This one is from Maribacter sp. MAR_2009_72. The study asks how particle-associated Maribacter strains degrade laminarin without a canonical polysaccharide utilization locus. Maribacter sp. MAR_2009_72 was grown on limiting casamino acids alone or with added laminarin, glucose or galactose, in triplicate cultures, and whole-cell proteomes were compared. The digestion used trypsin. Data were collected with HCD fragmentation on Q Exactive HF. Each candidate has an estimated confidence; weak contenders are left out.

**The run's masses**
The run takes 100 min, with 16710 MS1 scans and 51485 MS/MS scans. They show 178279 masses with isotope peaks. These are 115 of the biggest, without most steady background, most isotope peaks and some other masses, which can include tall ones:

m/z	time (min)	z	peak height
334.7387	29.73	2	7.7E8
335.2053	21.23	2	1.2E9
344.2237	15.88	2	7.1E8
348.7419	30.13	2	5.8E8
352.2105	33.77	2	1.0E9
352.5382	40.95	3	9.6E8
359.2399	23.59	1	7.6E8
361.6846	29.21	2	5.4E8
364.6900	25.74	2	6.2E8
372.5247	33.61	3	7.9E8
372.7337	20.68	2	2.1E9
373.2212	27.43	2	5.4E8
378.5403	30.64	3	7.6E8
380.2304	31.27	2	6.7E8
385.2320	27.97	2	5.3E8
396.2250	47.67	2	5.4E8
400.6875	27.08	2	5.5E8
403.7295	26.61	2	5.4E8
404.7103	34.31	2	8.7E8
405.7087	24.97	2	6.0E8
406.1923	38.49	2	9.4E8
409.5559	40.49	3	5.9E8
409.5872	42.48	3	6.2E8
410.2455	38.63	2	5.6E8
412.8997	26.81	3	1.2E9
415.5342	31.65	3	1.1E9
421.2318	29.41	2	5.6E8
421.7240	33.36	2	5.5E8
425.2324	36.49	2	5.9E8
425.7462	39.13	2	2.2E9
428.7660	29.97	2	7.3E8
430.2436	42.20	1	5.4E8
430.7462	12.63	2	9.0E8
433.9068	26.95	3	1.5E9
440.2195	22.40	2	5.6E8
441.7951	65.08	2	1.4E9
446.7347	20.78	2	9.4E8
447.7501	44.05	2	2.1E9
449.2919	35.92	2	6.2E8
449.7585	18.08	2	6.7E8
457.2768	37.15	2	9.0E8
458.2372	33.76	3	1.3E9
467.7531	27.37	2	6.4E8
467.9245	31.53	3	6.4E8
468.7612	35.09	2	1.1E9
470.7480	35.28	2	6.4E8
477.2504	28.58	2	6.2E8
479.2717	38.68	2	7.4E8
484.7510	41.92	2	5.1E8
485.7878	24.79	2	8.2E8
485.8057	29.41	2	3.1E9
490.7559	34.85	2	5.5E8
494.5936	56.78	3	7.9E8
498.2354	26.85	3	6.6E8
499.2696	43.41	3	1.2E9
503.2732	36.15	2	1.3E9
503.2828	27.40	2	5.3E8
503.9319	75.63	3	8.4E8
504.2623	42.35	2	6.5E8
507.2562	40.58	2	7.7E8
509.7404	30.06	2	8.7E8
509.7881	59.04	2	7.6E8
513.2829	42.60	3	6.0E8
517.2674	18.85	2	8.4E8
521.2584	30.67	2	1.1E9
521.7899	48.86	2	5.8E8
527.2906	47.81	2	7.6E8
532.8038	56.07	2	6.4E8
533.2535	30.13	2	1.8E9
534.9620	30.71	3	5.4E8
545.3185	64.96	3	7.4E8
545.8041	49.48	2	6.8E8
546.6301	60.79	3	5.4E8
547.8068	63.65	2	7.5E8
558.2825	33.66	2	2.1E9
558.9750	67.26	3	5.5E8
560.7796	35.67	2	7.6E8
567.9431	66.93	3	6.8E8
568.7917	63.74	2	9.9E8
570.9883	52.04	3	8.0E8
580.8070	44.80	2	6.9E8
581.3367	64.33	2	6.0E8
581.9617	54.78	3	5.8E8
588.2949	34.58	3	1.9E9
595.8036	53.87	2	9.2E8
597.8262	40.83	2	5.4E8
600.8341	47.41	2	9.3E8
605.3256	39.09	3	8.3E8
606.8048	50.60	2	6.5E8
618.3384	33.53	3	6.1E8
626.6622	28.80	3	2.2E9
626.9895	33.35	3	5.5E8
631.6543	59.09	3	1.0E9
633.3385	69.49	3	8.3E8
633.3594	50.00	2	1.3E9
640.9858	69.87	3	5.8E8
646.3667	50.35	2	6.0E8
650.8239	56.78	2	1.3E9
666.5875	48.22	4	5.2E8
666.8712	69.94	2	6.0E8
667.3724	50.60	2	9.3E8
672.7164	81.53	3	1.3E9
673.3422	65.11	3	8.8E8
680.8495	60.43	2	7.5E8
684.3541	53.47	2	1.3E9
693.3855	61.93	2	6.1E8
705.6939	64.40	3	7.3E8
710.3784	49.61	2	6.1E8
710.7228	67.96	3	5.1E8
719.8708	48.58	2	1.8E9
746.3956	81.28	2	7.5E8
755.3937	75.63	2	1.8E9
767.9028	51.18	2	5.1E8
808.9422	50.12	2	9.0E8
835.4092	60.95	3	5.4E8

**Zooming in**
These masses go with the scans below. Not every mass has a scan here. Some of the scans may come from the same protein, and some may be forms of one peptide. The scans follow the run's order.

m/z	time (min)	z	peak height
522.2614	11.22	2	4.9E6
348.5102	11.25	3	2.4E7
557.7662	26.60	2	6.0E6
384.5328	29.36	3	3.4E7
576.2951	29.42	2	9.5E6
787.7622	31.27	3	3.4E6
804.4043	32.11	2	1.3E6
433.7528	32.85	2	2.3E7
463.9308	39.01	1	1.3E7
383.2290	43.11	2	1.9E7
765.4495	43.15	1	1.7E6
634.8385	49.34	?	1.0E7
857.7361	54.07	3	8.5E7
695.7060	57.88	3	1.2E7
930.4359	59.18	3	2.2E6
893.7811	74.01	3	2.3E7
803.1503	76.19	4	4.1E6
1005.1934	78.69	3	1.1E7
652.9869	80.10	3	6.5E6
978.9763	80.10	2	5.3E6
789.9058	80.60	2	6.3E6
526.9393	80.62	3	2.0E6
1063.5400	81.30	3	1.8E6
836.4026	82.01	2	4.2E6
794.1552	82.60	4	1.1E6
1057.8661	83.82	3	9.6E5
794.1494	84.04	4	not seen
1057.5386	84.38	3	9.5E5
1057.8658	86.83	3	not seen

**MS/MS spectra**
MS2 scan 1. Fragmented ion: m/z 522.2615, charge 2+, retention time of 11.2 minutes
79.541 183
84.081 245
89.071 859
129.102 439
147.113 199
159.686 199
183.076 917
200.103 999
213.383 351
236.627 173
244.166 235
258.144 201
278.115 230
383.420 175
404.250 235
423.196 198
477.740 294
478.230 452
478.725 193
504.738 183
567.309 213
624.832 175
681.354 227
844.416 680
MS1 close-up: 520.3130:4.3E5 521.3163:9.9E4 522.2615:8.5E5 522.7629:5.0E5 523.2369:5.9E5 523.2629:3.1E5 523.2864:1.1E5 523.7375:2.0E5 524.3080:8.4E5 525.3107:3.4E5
First choice: AQYNYKEK
How sure: very high
Peak annotations:
200.103 → b2
183.076 → b2-NH3
844.416 → y6
478.230 → y7-NH3^2
129.102 → y1-H2O
477.740 → y7-H2O^2
84.081 → imm(K-NH3)
404.250 → y3
278.115 → internal YN
681.354 → y5
567.309 → y4
258.144 → y2-H2O
147.113 → y1

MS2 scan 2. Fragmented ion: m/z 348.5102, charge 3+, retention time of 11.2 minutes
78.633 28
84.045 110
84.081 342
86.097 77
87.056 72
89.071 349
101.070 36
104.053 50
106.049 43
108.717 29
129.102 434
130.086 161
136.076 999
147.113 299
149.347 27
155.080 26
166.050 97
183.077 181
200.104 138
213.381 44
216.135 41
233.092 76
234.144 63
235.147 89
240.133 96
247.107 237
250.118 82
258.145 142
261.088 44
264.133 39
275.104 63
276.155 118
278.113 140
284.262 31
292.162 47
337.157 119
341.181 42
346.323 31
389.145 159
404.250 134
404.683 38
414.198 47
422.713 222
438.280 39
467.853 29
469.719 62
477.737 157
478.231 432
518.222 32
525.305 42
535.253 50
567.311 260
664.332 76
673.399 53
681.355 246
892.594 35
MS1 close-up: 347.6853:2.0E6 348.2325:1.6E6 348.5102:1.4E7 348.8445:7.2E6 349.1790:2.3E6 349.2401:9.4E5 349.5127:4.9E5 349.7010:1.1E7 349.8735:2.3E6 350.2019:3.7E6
The same neutral mass as scan 1, at another charge and at about the same time. Recurring here: that scan's b2, y1, y3, y4 and y5.
First choice: AQYNYKEK
How sure: very high
Peak annotations:
136.076 → imm(Y)
129.102 → y1-H2O
478.231 → y7-NH3^2
84.081 → imm(K-NH3)
147.113 → y1
567.311 → y4
681.355 → y5
422.713 → y6^2
183.077 → b2-NH3
130.086 → y1-NH3
477.737 → y7-H2O^2
258.145 → y2-H2O
278.113 → internal YN
200.104 → b2
404.250 → y3
276.155 → y2
84.045 → imm(E-H2O)
250.118 → internal YN-CO
664.332 → y5-NH3
87.056 → imm(N)
535.253 → internal NYKE
414.198 → y6-NH3^2
341.181 → y5^2
101.070 → imm(Q)

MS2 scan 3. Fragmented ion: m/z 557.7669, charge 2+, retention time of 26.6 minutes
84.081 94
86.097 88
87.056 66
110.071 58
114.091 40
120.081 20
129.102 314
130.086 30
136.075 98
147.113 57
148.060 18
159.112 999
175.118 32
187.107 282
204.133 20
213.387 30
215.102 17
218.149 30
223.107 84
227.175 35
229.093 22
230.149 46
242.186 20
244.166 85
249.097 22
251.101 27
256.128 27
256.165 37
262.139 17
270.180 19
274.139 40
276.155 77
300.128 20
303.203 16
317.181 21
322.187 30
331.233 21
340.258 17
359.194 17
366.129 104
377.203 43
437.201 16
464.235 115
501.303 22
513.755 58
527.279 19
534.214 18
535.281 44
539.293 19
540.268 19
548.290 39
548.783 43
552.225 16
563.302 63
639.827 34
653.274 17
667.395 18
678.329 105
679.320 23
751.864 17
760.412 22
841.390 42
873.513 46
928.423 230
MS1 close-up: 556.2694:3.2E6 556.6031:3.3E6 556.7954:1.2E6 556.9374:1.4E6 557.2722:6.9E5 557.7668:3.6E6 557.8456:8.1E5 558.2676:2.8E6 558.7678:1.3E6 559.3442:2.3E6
First choice: SVSYDVSTKE
How sure: very high
Peak annotations:
159.112 → a2
187.107 → b2
928.423 → y8
464.235 → y4
678.329 → y6
366.129 → internal SYD
136.075 → imm(Y)
84.081 → imm(K-NH3)
223.107 → internal SY-CO
276.155 → y2
563.302 → y5
230.149 → internal TK
377.203 → y3
841.390 → y7
274.139 → b3
251.101 → internal SY
256.128 → b3-H2O
317.181 → internal STK
534.214 → b5-H2O
148.060 → y1
215.102 → internal DV
359.194 → y3-H2O
552.225 → b5
437.201 → b4

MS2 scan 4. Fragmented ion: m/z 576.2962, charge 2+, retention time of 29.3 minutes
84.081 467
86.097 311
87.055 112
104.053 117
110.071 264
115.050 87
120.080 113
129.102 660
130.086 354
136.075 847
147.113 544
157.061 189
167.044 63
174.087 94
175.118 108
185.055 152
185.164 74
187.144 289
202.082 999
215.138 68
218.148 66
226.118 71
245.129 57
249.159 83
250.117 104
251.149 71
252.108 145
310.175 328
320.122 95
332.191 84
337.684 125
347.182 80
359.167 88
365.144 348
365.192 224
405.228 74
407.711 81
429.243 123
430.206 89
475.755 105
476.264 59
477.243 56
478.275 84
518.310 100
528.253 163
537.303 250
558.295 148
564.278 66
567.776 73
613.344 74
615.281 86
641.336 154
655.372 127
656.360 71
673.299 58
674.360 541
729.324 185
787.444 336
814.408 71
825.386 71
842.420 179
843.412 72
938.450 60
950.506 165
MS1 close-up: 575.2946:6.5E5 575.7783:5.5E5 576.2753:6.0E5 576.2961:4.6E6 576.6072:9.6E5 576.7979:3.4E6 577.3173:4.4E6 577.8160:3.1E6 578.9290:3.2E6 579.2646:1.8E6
First choice: SNYLHNIYK
How sure: very high
Peak annotations:
202.082 → b2
136.075 → imm(Y)
129.102 → y1-H2O
147.113 → y1
674.360 → y5
84.081 → imm(K-NH3)
130.086 → y1-NH3
365.144 → b3
787.444 → y6
310.175 → y2
86.097 → imm(L/I)
110.071 → imm(H)
537.303 → y4
365.192 → internal LHN
729.324 → b6
842.420 → b7
950.506 → y7
528.253 → internal NYLH
185.055 → b2-NH3
252.108 → internal HN
337.684 → y5^2
87.055 → imm(N)
475.755 → y7^2
174.087 → a2
615.281 → b5
478.275 → internal LHNI
567.776 → parent-NH3^2
251.149 → internal LH
825.386 → b7-NH3

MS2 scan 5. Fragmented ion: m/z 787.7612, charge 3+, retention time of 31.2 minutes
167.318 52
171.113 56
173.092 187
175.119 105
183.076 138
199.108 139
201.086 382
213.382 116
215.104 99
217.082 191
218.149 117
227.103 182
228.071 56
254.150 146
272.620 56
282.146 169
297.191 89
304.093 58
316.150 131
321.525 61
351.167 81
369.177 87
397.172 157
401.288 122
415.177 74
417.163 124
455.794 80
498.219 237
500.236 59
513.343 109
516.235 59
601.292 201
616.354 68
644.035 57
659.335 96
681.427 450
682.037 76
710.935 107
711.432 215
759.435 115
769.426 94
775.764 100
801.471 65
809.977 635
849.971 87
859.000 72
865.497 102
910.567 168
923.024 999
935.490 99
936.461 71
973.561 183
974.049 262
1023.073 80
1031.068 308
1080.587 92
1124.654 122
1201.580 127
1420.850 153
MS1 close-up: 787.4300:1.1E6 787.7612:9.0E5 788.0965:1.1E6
First choice: EAVDTPEPTPAKVDTKPAPVVAK as its M+1 isotope
How sure: very high
Peak annotations:
923.024 → y18^2
809.977 → y16^2
681.427 → y7
201.086 → b2
1031.068 → y20^2
498.219 → b5-H2O
711.432 → y14^2 isotope
217.082 → internal DT
173.092 → a2
973.561 → y19^2
227.103 → internal PE
282.146 → b3-H2O
910.567 → y9
397.172 → b4-H2O
1420.850 → y14
199.108 → internal TP
183.076 → b2-H2O
316.150 → internal VDT
1124.654 → y11
218.149 → y2
513.343 → y5
710.935 → y14^2
865.497 → y17-H2O^2
215.104 → internal VD
659.335 → b13-H2O^2
1080.587 → y21^2
297.191 → internal PAK
455.794 → y9^2
415.177 → b4
801.471 → y16-NH3^2
516.235 → b5
171.113 → internal AV

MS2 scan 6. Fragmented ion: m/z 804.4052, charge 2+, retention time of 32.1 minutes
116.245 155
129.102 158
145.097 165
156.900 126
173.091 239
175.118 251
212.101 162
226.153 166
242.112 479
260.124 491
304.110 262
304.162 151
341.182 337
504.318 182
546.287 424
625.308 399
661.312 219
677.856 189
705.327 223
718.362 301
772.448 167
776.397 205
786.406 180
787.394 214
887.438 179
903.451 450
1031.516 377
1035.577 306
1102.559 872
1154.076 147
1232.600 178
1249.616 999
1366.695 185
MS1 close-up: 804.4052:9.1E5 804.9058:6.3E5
First choice: TASVFAQNKDELER
How sure: very high
Peak annotations:
1249.616 → y10
1102.559 → y9
260.124 → b3
242.112 → b3-H2O
903.451 → y7
546.287 → y4
625.308 → y10^2
1031.516 → y8
341.182 → b4-H2O
718.362 → y12^2
175.118 → y1
173.091 → b2
661.312 → y5
1232.600 → y10-NH3
145.097 → a2
304.162 → y2

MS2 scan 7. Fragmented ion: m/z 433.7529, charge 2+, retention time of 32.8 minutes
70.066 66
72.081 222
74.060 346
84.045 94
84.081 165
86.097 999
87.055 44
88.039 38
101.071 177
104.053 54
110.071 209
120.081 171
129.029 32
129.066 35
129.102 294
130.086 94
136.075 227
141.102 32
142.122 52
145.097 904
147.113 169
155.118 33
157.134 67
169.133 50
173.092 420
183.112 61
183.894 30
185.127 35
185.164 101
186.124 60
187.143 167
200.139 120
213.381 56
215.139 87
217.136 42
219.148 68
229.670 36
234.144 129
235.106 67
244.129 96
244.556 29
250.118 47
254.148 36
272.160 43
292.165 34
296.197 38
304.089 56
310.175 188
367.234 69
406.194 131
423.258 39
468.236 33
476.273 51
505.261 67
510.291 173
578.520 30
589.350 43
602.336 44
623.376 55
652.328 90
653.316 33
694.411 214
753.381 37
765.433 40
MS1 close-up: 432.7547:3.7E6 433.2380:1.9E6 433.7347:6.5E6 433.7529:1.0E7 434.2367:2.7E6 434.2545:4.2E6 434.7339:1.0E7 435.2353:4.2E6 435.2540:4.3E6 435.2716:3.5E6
First choice: TAAISLYK
How sure: very high
Protein: GNAT family N-acetyltransferase (CJ263_18455, A0A223VC16, Maribacter cobaltidurans)
Peak annotations:
86.097 → imm(L/I)
145.097 → a2
173.092 → b2
74.060 → a1
129.102 → y1-H2O
136.075 → imm(Y)
694.411 → y6
310.175 → y2
510.291 → y4
147.113 → y1
84.081 → imm(K-NH3)
244.129 → b3
130.086 → y1-NH3
157.134 → internal AI-CO
623.376 → y5
272.160 → internal AIS
423.258 → y3
254.148 → internal AIS-H2O
185.127 → internal AI
292.165 → y2-H2O

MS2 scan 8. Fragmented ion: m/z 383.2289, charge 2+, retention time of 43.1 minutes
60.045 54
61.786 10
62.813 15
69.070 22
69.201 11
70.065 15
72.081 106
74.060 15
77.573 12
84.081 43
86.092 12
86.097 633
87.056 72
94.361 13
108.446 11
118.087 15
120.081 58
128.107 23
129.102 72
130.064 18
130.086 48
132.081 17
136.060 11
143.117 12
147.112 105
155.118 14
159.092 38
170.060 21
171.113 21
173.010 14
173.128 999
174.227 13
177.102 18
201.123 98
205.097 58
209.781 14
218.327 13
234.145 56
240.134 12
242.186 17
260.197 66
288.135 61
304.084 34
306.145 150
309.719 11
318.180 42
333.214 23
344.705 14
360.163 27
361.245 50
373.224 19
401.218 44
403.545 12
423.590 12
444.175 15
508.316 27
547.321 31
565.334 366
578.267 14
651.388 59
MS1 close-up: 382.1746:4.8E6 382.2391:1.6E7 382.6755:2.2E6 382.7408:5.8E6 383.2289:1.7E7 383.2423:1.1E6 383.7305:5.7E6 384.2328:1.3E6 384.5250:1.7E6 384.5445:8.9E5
First choice: SLGFTLK
How sure: high
Protein: GNAT family N-acetyltransferase (CJ263_18455, A0A223VC16, Maribacter cobaltidurans)
Peak annotations:
173.128 → a2
86.097 → imm(L/I)
565.334 → y5
306.145 → internal GFT
147.112 → y1
201.123 → b2
129.102 → y1-H2O
260.197 → y2
288.135 → internal GFT-H2O
205.097 → internal GF
120.081 → imm(F)
60.045 → a1
361.245 → y3
130.086 → y1-NH3
84.081 → imm(K-NH3)
318.180 → internal LGF
547.321 → y5-H2O
508.316 → y4
171.113 → internal LG
177.102 → internal GF-CO
242.186 → y2-H2O
74.060 → imm(T)
143.117 → internal LG-CO
240.134 → b3-H2O

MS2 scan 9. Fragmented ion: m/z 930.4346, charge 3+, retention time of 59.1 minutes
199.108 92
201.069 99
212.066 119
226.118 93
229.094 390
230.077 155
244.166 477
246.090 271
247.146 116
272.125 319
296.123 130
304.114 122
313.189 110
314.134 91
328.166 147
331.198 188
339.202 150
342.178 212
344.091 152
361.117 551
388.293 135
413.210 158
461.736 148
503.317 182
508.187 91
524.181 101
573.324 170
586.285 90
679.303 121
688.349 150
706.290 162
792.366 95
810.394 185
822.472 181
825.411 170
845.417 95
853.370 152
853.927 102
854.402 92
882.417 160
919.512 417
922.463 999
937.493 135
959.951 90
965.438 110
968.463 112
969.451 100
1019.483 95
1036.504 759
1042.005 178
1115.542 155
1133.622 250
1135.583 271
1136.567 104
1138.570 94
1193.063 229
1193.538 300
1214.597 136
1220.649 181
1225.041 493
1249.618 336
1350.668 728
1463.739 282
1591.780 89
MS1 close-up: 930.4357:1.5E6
First choice: MNDPTFFTENQITNVNPHDELSPK as its M+1 isotope
How sure: very high
Peak annotations:
922.463 → y8
1036.504 → y9
1350.668 → y12
361.117 → b3
244.166 → y2
1249.618 → y11
1463.739 → y13
246.090 → b2
1135.583 → y10
331.198 → y3
1042.005 → y18^2
573.324 → y5
825.411 → y7
706.290 → b6
413.210 → y7^2
230.077 → internal ND
1115.542 → y19^2
853.370 → b7
344.091 → b3-NH3
688.349 → y6
461.736 → y8^2
1214.597 → y21^2
296.123 → internal DPT-H2O
679.303 → internal PHDELS
968.463 → y17^2
313.189 → y3-H2O
1019.483 → y9-NH3
199.108 → internal PT
314.134 → internal DPT
959.951 → y17-NH3^2
1591.780 → y14

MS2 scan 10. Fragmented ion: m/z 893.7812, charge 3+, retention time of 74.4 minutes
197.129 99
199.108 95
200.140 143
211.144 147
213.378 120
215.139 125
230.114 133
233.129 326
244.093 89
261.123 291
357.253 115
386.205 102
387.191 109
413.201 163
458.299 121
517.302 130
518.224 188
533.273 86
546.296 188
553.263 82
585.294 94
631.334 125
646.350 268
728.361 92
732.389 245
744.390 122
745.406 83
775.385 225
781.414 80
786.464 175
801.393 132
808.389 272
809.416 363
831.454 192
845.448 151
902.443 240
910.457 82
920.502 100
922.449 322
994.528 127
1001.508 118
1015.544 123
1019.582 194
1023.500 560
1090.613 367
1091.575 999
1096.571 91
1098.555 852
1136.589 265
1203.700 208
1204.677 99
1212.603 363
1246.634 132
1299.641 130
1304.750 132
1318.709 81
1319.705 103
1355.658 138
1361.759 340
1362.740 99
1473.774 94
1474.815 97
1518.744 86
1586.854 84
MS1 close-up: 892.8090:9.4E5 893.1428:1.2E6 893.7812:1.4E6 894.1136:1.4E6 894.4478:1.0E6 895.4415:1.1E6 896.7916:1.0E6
First choice: ADKFALYPTVDGTYLTFEELQEK as its M+1 isotope
How sure: high
Peak annotations:
1023.500 → y8
809.416 → b7
922.449 → y7
646.350 → b6
1136.589 → y9
775.385 → y6
413.201 → internal PTVD
1246.634 → y21^2
1299.641 → y10
517.302 → y4
387.191 → y3-NH3
386.205 → y3-H2O
533.273 → b5

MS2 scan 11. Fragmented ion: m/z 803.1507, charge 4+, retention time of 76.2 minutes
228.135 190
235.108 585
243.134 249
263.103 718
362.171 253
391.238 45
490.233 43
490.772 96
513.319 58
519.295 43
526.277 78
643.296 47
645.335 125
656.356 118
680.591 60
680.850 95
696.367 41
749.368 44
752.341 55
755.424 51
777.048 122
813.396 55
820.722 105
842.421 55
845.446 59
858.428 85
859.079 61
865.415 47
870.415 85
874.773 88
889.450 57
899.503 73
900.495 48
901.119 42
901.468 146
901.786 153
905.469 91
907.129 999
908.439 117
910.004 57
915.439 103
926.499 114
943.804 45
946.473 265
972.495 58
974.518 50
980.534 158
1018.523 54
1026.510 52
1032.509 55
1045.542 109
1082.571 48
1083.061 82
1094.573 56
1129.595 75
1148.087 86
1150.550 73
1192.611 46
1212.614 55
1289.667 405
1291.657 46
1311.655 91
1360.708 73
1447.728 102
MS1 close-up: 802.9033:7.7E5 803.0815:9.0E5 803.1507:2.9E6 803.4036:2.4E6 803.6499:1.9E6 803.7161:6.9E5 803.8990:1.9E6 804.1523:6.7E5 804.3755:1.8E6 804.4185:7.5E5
First choice: DFVQPPTEMTDELRDIVQNPQVHQMLK as its M+1 isotope
How sure: very high
Peak annotations:
907.129 → y23^3
263.103 → b2
235.108 → a2
362.171 → b3
243.134 → internal EL
228.135 → internal VQ
980.534 → y8
656.356 → y5
490.772 → y8^2
1311.655 → y22^2
874.773 → y22^3
1148.087 → y19^2
910.004 → y15^2
1094.573 → y9
1212.614 → y20^2
842.421 → y21^3
755.424 → y6
974.518 → y16^2
1082.571 → y18^2
391.238 → y3
519.295 → y4
490.233 → b4

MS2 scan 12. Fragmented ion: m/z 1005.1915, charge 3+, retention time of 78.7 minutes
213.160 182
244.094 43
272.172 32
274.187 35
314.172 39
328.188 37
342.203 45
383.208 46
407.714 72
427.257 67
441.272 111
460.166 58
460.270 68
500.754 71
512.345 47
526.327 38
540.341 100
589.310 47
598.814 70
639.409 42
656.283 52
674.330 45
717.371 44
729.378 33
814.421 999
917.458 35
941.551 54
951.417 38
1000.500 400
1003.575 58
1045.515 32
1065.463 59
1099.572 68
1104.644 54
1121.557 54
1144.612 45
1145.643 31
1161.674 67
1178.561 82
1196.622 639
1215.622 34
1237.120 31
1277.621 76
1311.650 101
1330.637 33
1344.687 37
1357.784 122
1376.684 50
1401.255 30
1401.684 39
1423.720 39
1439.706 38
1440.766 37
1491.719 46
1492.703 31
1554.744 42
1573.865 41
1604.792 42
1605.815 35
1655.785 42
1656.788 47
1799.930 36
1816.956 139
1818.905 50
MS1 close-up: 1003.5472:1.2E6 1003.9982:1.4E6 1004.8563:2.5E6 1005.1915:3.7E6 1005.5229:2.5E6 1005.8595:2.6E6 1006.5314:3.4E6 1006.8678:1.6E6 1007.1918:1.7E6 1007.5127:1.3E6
First choice: VLLDVVLNHTGPVTDQDPVWPQEWVR as its M+1 isotope
How sure: very high
Peak annotations:
814.421 → y6
1196.622 → y9
1000.500 → y7
213.160 → b2
1816.956 → b17
1357.784 → b13
441.272 → b4
1311.650 → y10
540.341 → b5
407.714 → y6^2
500.754 → y7^2
598.814 → y9^2
1099.572 → y8
460.270 → y3
1161.674 → b11
427.257 → internal LDVV
460.166 → internal TDQD
1104.644 → b10
1656.788 → y13 isotope
589.310 → y4
512.345 → a5
383.208 → internal PVW
342.203 → internal LLD
717.371 → y5
244.094 → internal DQ
1655.785 → y13
639.409 → b6
1554.744 → y12
1573.865 → b15
314.172 → internal DVV
1439.706 → y11
328.188 → internal LDV
1799.930 → b17-NH3
917.458 → y15-H2O^2
274.187 → y2
1237.120 → y21^2

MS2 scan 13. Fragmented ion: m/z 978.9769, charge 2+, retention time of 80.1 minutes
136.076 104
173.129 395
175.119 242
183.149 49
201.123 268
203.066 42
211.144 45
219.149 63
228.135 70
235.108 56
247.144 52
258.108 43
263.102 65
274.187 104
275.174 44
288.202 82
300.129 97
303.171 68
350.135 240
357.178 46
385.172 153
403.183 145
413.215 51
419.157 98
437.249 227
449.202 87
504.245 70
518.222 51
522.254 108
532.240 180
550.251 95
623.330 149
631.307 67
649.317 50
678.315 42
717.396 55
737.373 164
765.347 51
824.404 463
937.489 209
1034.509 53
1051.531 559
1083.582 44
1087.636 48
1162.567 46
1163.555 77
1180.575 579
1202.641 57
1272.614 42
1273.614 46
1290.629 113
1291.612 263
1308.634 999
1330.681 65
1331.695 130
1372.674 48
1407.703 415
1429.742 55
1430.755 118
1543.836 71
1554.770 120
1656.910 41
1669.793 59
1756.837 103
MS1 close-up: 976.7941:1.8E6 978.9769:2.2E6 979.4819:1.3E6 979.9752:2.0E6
First choice: SISDFVQENLSNWYVR
How sure: very high
Peak annotations:
1308.634 → y10
1180.575 → y9
1051.531 → y8
824.404 → y6
1407.703 → y11
173.129 → a2
201.123 → b2
1291.612 → y10-NH3
175.119 → y1
350.135 → internal SDF
437.249 → y3
937.489 → y7
532.240 → b5-H2O
737.373 → y5
385.172 → b4-H2O
623.330 → y4
403.183 → b4
1554.770 → y12
1290.629 → y10-H2O
522.254 → a5
136.076 → imm(Y)
274.187 → y2
1756.837 → y14
550.251 → b5
449.202 → internal SDFV
1163.555 → y9-NH3
228.135 → internal VQ
504.245 → internal FVQE
631.307 → b6-H2O
263.102 → internal DF
219.149 → internal FV-CO
1669.793 → y13
235.108 → internal DF-CO
1034.509 → y8-NH3
247.144 → internal FV
649.317 → b6
357.178 → internal VQE
1162.567 → y9-H2O
258.108 → internal QE
203.066 → internal SD

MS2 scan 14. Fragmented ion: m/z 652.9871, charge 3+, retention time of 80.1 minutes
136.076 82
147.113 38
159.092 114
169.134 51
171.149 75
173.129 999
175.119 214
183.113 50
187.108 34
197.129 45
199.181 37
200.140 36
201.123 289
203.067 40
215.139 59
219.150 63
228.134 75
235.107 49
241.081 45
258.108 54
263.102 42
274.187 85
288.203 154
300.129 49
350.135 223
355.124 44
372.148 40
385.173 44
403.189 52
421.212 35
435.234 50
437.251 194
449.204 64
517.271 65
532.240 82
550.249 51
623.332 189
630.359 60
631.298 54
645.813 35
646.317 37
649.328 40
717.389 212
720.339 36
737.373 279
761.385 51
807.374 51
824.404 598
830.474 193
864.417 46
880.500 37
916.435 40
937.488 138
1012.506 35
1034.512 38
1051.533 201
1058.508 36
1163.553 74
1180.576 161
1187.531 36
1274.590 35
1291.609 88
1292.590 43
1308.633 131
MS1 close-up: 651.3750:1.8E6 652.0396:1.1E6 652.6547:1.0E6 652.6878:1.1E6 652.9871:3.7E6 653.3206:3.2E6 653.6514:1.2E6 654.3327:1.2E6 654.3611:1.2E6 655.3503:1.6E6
The same neutral mass as scan 13, in a different charge state and at about the same time. Recurring here: that scan's y3, y4, y5, y6, y7, y8, y9 and y10.
First choice: SISDFVQENLSNWYVR
How sure: very high
Peak annotations:
173.129 → a2
824.404 → y6
201.123 → b2
737.373 → y5
350.135 → internal SDF
175.119 → y1
1051.533 → y8
437.251 → y3
623.332 → y4
1180.576 → y9
937.488 → y7
1308.633 → y10
159.092 → imm(W)
1291.609 → y10-NH3
274.187 → y2
136.076 → imm(Y)
532.240 → b5-H2O
228.134 → internal VQ
1163.553 → y9-NH3
449.204 → internal SDFV
258.108 → internal QE
807.374 → y6-NH3
550.249 → b5
183.113 → b2-H2O
235.107 → internal DF-CO
385.173 → b4-H2O
263.102 → internal DF
203.067 → internal SD
372.148 → internal QEN
1034.512 → y8-NH3
646.317 → y10-H2O^2 isotope
200.140 → internal VQ-CO
645.813 → y10-H2O^2

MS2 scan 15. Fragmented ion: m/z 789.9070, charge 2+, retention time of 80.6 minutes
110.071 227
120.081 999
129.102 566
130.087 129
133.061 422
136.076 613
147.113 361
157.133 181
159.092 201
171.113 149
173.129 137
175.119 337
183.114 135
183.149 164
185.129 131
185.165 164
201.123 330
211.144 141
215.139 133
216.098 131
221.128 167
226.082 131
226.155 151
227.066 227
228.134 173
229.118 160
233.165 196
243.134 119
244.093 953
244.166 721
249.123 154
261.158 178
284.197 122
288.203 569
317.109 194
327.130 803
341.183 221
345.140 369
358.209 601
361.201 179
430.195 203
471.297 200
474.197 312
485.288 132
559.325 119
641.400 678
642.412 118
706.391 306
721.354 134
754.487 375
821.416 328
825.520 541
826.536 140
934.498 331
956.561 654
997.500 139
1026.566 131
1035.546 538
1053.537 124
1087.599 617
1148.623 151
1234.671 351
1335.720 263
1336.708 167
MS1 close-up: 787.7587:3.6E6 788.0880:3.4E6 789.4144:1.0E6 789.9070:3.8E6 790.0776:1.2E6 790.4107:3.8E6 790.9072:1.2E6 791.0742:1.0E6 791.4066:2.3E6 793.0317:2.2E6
First choice: DQTFMMALGLLNPK
How sure: very high
Peak annotations:
120.081 → imm(F)
244.093 → b2
327.130 → b3-H2O
244.166 → y2
641.400 → y6
956.561 → y9
1087.599 → y10
358.209 → y3
129.102 → y1-H2O
825.520 → y8
754.487 → y7
345.140 → b3
147.113 → y1
1234.671 → y11
474.197 → b4-H2O
1335.720 → y12
227.066 → b2-NH3
341.183 → y3-NH3
471.297 → y4
157.133 → internal AL-CO
228.134 → internal LN
221.128 → internal TF-CO
249.123 → internal TF
226.155 → y2-H2O
171.113 → internal LG
185.129 → internal AL
216.098 → a2
226.082 → b2-H2O
130.087 → y1-NH3
284.197 → internal LGL

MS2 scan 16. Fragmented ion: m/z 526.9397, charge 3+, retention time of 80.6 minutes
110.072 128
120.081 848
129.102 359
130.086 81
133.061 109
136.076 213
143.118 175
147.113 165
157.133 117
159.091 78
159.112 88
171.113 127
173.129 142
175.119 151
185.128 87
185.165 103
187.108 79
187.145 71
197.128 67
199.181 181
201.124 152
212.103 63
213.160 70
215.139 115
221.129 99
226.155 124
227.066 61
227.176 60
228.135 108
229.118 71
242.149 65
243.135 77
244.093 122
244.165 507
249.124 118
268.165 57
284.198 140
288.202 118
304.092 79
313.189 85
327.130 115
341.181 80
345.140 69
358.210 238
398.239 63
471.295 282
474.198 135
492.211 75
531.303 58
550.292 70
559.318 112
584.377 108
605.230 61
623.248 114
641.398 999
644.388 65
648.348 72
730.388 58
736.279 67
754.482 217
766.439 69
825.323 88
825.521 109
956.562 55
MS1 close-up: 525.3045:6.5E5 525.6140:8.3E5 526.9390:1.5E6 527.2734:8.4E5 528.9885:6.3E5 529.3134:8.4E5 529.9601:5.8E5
The same neutral mass as scan 15, in a different charge state and at about the same time. The peaks in common include that scan's y1, y2, y3, y4, y6, y7, y8 and y9.
First choice: DQTFMMALGLLNPK
How sure: very high
Peak annotations:
641.398 → y6
120.081 → imm(F)
244.165 → y2
129.102 → y1-H2O
471.295 → y4
358.210 → y3
754.482 → y7
199.181 → internal LL-CO
143.118 → internal LG-CO
147.113 → y1
284.198 → internal LGL
474.198 → b4-H2O
171.113 → internal LG
226.155 → y2-H2O
244.093 → b2
249.124 → internal TF
157.133 → internal AL-CO
327.130 → b3-H2O
623.248 → b5
825.521 → y8
228.135 → internal LN
584.377 → y5
221.129 → internal TF-CO
825.323 → b7
185.128 → internal AL
130.086 → y1-NH3
341.181 → y3-NH3
492.211 → b4
345.140 → b3
736.279 → b6-H2O
242.149 → internal ALG
398.239 → internal GLLN
212.103 → internal NP
227.066 → b2-NH3
227.176 → internal LL
956.562 → y9

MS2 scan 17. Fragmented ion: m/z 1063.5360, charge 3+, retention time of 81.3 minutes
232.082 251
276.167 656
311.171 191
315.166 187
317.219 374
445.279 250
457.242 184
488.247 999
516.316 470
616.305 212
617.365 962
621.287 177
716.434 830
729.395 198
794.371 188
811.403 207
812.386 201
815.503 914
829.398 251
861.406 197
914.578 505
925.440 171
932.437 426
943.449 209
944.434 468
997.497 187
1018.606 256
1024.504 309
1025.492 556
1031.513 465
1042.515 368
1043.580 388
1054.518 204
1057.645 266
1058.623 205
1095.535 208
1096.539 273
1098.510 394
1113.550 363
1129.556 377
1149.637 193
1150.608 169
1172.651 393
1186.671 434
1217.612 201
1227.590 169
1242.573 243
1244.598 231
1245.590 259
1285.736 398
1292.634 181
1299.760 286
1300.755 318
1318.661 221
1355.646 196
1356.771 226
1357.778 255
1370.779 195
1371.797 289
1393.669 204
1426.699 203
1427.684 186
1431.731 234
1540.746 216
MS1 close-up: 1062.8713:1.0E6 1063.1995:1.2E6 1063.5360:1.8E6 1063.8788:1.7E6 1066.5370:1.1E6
First choice: QTVGAGDTVNVAM(+15.99)QEDAQALEEVVVTAQGIK as its M+1 isotope
How sure: very high
Peak annotations:
617.365 → y6
815.503 → y8
716.434 → y7
1025.492 → b11-NH3
914.578 → y9
516.316 → y5
1285.736 → y12
1172.651 → y11
317.219 → y3
1042.515 → b11
1113.550 → b12
1024.504 → b11-H2O
1096.539 → b12-NH3
1357.778 → y13 isotope
829.398 → b9
445.279 → y4
1242.573 → b13-H2O
1356.771 → y13
943.449 → b10
1095.535 → b12-H2O
811.403 → b9-H2O
812.386 → b9-NH3
311.171 → b3-H2O
315.166 → internal TVN
457.242 → b5
925.440 → b10-H2O

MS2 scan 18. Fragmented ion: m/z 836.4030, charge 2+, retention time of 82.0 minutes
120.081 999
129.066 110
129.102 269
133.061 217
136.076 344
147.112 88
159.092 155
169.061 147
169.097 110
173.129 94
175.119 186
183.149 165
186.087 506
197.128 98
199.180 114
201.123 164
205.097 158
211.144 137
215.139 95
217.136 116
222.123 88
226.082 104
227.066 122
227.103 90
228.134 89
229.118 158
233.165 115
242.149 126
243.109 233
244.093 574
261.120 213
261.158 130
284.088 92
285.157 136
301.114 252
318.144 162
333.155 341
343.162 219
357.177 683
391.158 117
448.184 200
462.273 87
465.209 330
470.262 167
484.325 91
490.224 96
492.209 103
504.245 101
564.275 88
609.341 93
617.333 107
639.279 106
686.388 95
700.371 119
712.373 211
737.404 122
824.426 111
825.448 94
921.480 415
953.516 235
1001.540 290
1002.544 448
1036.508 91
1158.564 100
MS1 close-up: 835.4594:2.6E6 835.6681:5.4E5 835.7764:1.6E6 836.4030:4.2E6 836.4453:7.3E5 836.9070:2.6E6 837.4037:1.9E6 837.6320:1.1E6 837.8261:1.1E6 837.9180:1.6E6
First choice: LDQLFTFNEVFGQN
How sure: very high
Peak annotations:
120.081 → imm(F)
357.177 → b3
244.093 → y2-NH3
333.155 → internal FGQ
465.209 → y4
301.114 → y3-NH3
243.109 → y2-H2O
343.162 → internal NEV
133.061 → y1
261.120 → y2
448.184 → y4-NH3
470.262 → b4
201.123 → a2
318.144 → y3
229.118 → b2
700.371 → b6-H2O
617.333 → b5
492.209 → internal TFNE
504.245 → internal DQLF
564.275 → y5

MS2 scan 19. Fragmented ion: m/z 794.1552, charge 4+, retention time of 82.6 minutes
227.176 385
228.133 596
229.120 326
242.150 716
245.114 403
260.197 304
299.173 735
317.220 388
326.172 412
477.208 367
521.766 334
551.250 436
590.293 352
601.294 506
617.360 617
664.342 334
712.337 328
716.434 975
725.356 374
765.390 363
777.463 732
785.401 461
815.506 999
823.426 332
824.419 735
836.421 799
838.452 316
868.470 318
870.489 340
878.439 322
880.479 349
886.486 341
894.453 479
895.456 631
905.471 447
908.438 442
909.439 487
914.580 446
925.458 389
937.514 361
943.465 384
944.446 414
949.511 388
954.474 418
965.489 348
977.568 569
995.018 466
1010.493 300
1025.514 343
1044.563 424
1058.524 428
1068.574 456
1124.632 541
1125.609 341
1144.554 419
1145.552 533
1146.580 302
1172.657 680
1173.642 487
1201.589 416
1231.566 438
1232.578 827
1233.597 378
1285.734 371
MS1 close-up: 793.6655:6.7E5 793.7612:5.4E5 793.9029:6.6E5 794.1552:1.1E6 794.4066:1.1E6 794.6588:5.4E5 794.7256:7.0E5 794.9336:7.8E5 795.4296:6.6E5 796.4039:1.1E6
First choice: QTVGAGDTVNVAMQEDAQALEEVVVTAQGIK as its M+2 isotope
How sure: high
Peak annotations:
815.506 → y8
716.434 → y7
1172.657 → y11
617.360 → y6
914.580 → y9
317.220 → y3
943.465 → b10
1285.734 → y12
712.337 → b8-H2O
260.197 → y2

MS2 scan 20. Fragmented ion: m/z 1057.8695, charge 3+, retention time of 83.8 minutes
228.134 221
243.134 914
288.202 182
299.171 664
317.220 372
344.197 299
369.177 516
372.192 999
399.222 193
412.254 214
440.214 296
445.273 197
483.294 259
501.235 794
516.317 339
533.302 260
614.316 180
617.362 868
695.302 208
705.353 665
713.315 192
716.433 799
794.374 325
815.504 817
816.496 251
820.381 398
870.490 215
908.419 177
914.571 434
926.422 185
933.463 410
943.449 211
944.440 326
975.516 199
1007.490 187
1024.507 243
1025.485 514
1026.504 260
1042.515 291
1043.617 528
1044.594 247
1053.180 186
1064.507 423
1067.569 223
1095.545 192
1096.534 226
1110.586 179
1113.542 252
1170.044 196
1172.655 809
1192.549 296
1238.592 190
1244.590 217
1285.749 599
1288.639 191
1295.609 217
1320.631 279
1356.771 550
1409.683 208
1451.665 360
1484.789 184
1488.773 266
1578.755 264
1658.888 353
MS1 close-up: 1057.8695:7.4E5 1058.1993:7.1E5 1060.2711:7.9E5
First choice: QTVGAGDTVNVAMQEDAQALEEVVVTAQGIK
How sure: very high
Peak annotations:
243.134 → internal LE
617.362 → y6
815.504 → y8
1172.655 → y11
716.433 → y7
299.171 → internal QGI
1285.749 → y12
1356.771 → y13
1043.617 → y10
369.177 → b4-NH3
1025.485 → b11-NH3
914.571 → y9
317.220 → y3
516.317 → y5
440.214 → b5-NH3
1042.515 → b11
1113.542 → b12
1024.507 → b11-H2O
1096.534 → b12-NH3
228.134 → internal VGA
1244.590 → b13
943.449 → b10
445.273 → y4
1095.545 → b12-H2O
713.315 → b8-NH3
926.422 → b10-NH3

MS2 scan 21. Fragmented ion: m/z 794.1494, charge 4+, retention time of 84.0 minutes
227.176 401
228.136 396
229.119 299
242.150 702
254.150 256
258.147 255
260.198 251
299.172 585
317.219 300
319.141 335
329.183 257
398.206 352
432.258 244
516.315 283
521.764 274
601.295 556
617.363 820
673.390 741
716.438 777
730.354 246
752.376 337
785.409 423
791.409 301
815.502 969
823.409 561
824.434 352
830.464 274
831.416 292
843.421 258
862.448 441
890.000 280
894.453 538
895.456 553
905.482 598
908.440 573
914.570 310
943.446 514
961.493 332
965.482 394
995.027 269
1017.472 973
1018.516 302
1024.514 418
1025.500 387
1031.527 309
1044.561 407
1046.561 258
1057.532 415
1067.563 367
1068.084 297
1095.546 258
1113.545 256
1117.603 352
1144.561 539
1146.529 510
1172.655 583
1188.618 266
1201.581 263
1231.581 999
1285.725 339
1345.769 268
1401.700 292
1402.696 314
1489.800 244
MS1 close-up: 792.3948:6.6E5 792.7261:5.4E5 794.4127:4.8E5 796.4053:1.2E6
First choice: QTVGAGDTVNVAMQEDAQALEEVVVTAQGIK as its M+2 isotope
How sure: low
Alternatives: QTVGAGDTVNVAMQEDAQ(+0.98)ALEEVVVTAQGIK as its M+1 isotope (very low); QTVGAGDTVNVAMQ(+0.98)EDAQALEEVVVTAQGIK as its M+1 isotope (very low)
The extra dalton could be deamidation or an isotope peak.
Peak annotations (top candidate):
815.502 → y8
617.363 → y6
716.438 → y7
299.172 → internal QGI
1172.655 → y11
943.446 → b10
1024.514 → b11-H2O
228.136 → internal VGA
1025.500 → b11-NH3
914.570 → y9
317.219 → y3
516.315 → y5
1095.546 → b12-H2O
329.183 → b3
1113.545 → b12
258.147 → internal TVG
260.198 → y2

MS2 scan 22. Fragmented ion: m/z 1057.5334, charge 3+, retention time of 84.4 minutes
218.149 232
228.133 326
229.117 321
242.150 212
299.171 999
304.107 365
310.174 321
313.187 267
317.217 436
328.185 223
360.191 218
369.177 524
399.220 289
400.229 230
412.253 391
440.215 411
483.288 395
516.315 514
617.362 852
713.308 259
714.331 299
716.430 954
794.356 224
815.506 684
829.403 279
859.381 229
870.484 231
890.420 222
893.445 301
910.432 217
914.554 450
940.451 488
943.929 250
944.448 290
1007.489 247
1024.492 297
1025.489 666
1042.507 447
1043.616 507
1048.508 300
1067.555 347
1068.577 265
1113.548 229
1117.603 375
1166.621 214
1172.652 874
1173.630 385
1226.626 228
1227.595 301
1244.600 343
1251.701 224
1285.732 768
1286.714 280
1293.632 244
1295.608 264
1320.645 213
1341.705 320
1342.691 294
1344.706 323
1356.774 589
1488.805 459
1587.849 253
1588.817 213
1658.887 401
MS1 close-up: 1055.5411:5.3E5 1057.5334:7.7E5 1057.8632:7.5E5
Against scan 20, the neutral mass is about 1.01 Da lighter. The peaks in common include scan 20's y5, y6, y7, y8, y10, y11, y12 and y13.
First choice: (-17.03)-QTVGAGDTVNVAM(+15.99)QEDAQALEEVVVTAQGIK
How sure: high
Peak annotations:
299.171 → internal QGI
716.430 → y7
1172.652 → y11
617.362 → y6
1285.732 → y12
815.506 → y8
1025.489 → b11
1356.774 → y13
369.177 → b4
516.315 → y5
1043.616 → y10
317.217 → y3
440.215 → b5
228.133 → internal VGA
310.174 → internal EVV-H2O
313.187 → internal VNV
713.308 → b8
1007.489 → b11-H2O
328.185 → internal EVV

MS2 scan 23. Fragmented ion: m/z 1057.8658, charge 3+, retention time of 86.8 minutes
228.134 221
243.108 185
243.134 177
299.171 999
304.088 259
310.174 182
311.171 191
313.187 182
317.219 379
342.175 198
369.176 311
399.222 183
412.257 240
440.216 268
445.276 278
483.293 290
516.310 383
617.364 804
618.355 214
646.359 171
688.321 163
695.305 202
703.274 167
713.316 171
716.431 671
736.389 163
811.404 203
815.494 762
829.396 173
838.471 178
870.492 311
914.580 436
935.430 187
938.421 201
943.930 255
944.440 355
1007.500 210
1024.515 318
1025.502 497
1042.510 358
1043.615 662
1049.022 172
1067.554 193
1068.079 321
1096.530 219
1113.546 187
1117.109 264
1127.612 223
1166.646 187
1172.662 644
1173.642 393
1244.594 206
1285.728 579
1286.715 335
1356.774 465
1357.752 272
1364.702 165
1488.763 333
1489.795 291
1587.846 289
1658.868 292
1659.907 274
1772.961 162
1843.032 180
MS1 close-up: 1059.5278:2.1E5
Same precursor as scan 20, but 3 min later. The peaks in common include that scan's y6, y7, y8, y9, y10, y11, y12 and y13.
First choice: QTVGAGDTVNVAMQEDAQALEEVVVTAQGIK
How sure: very high
Peak annotations:
299.171 → internal QGI
617.364 → y6
815.494 → y8
716.431 → y7
1043.615 → y10
1172.662 → y11
1285.728 → y12
1025.502 → b11-NH3
1356.774 → y13
914.580 → y9
516.310 → y5
317.219 → y3
1042.510 → b11
1024.515 → b11-H2O
369.176 → b4-NH3
445.276 → y4
440.216 → b5-NH3
228.134 → internal VGA
1096.530 → b12-NH3
1244.594 → b13
811.404 → b9-H2O
311.171 → b3-H2O
1113.546 → b12
313.187 → internal VNV
243.134 → internal LE
829.396 → b9
713.316 → b8-NH3

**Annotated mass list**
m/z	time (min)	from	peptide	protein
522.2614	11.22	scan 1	AQYNYKEK	-
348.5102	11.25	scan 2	AQYNYKEK	-
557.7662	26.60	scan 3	SVSYDVSTKE	-
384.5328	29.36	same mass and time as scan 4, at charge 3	SNYLHNIYK	-
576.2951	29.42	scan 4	SNYLHNIYK	-
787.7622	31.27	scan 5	EAVDTPEPTPAKVDTKPAPVVAK as its M+1 isotope	-
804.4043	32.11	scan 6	TASVFAQNKDELER	-
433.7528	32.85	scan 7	TAAISLYK	GNAT family N-acetyltransferase (A0A223VC16)
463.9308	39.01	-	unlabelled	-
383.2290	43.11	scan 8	SLGFTLK	GNAT family N-acetyltransferase (A0A223VC16)
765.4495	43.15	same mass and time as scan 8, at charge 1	SLGFTLK	GNAT family N-acetyltransferase (A0A223VC16)
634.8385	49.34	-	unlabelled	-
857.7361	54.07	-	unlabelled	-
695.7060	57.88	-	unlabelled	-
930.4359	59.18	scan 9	MNDPTFFTENQITNVNPHDELSPK as its M+1 isotope	-
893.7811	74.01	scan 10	ADKFALYPTVDGTYLTFEELQEK as its M+1 isotope	-
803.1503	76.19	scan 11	DFVQPPTEMTDELRDIVQNPQVHQMLK as its M+1 isotope	-
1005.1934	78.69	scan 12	VLLDVVLNHTGPVTDQDPVWPQEWVR as its M+1 isotope	-
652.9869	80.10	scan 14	SISDFVQENLSNWYVR	-
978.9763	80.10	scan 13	SISDFVQENLSNWYVR	-
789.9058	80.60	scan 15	DQTFMMALGLLNPK	-
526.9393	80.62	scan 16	DQTFMMALGLLNPK	-
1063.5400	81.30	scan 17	QTVGAGDTVNVAM(+15.99)QEDAQALEEVVVTAQGIK as its M+1 isotope	-
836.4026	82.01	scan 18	LDQLFTFNEVFGQN	-
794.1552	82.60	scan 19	QTVGAGDTVNVAMQEDAQALEEVVVTAQGIK as its M+2 isotope	-
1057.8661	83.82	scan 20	QTVGAGDTVNVAMQEDAQALEEVVVTAQGIK	-
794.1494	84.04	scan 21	QTVGAGDTVNVAMQEDAQALEEVVVTAQGIK as its M+2 isotope (uncertain)	-
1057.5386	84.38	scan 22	(-17.03)-QTVGAGDTVNVAM(+15.99)QEDAQALEEVVVTAQGIK	-
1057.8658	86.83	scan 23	QTVGAGDTVNVAMQEDAQALEEVVVTAQGIK	-

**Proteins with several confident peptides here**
- Scans 7 and 8: 2 peptides of GNAT family N-acetyltransferase (CJ263_18455, A0A223VC16, Maribacter cobaltidurans). These scans cover residues 118-132 of its 142 residues.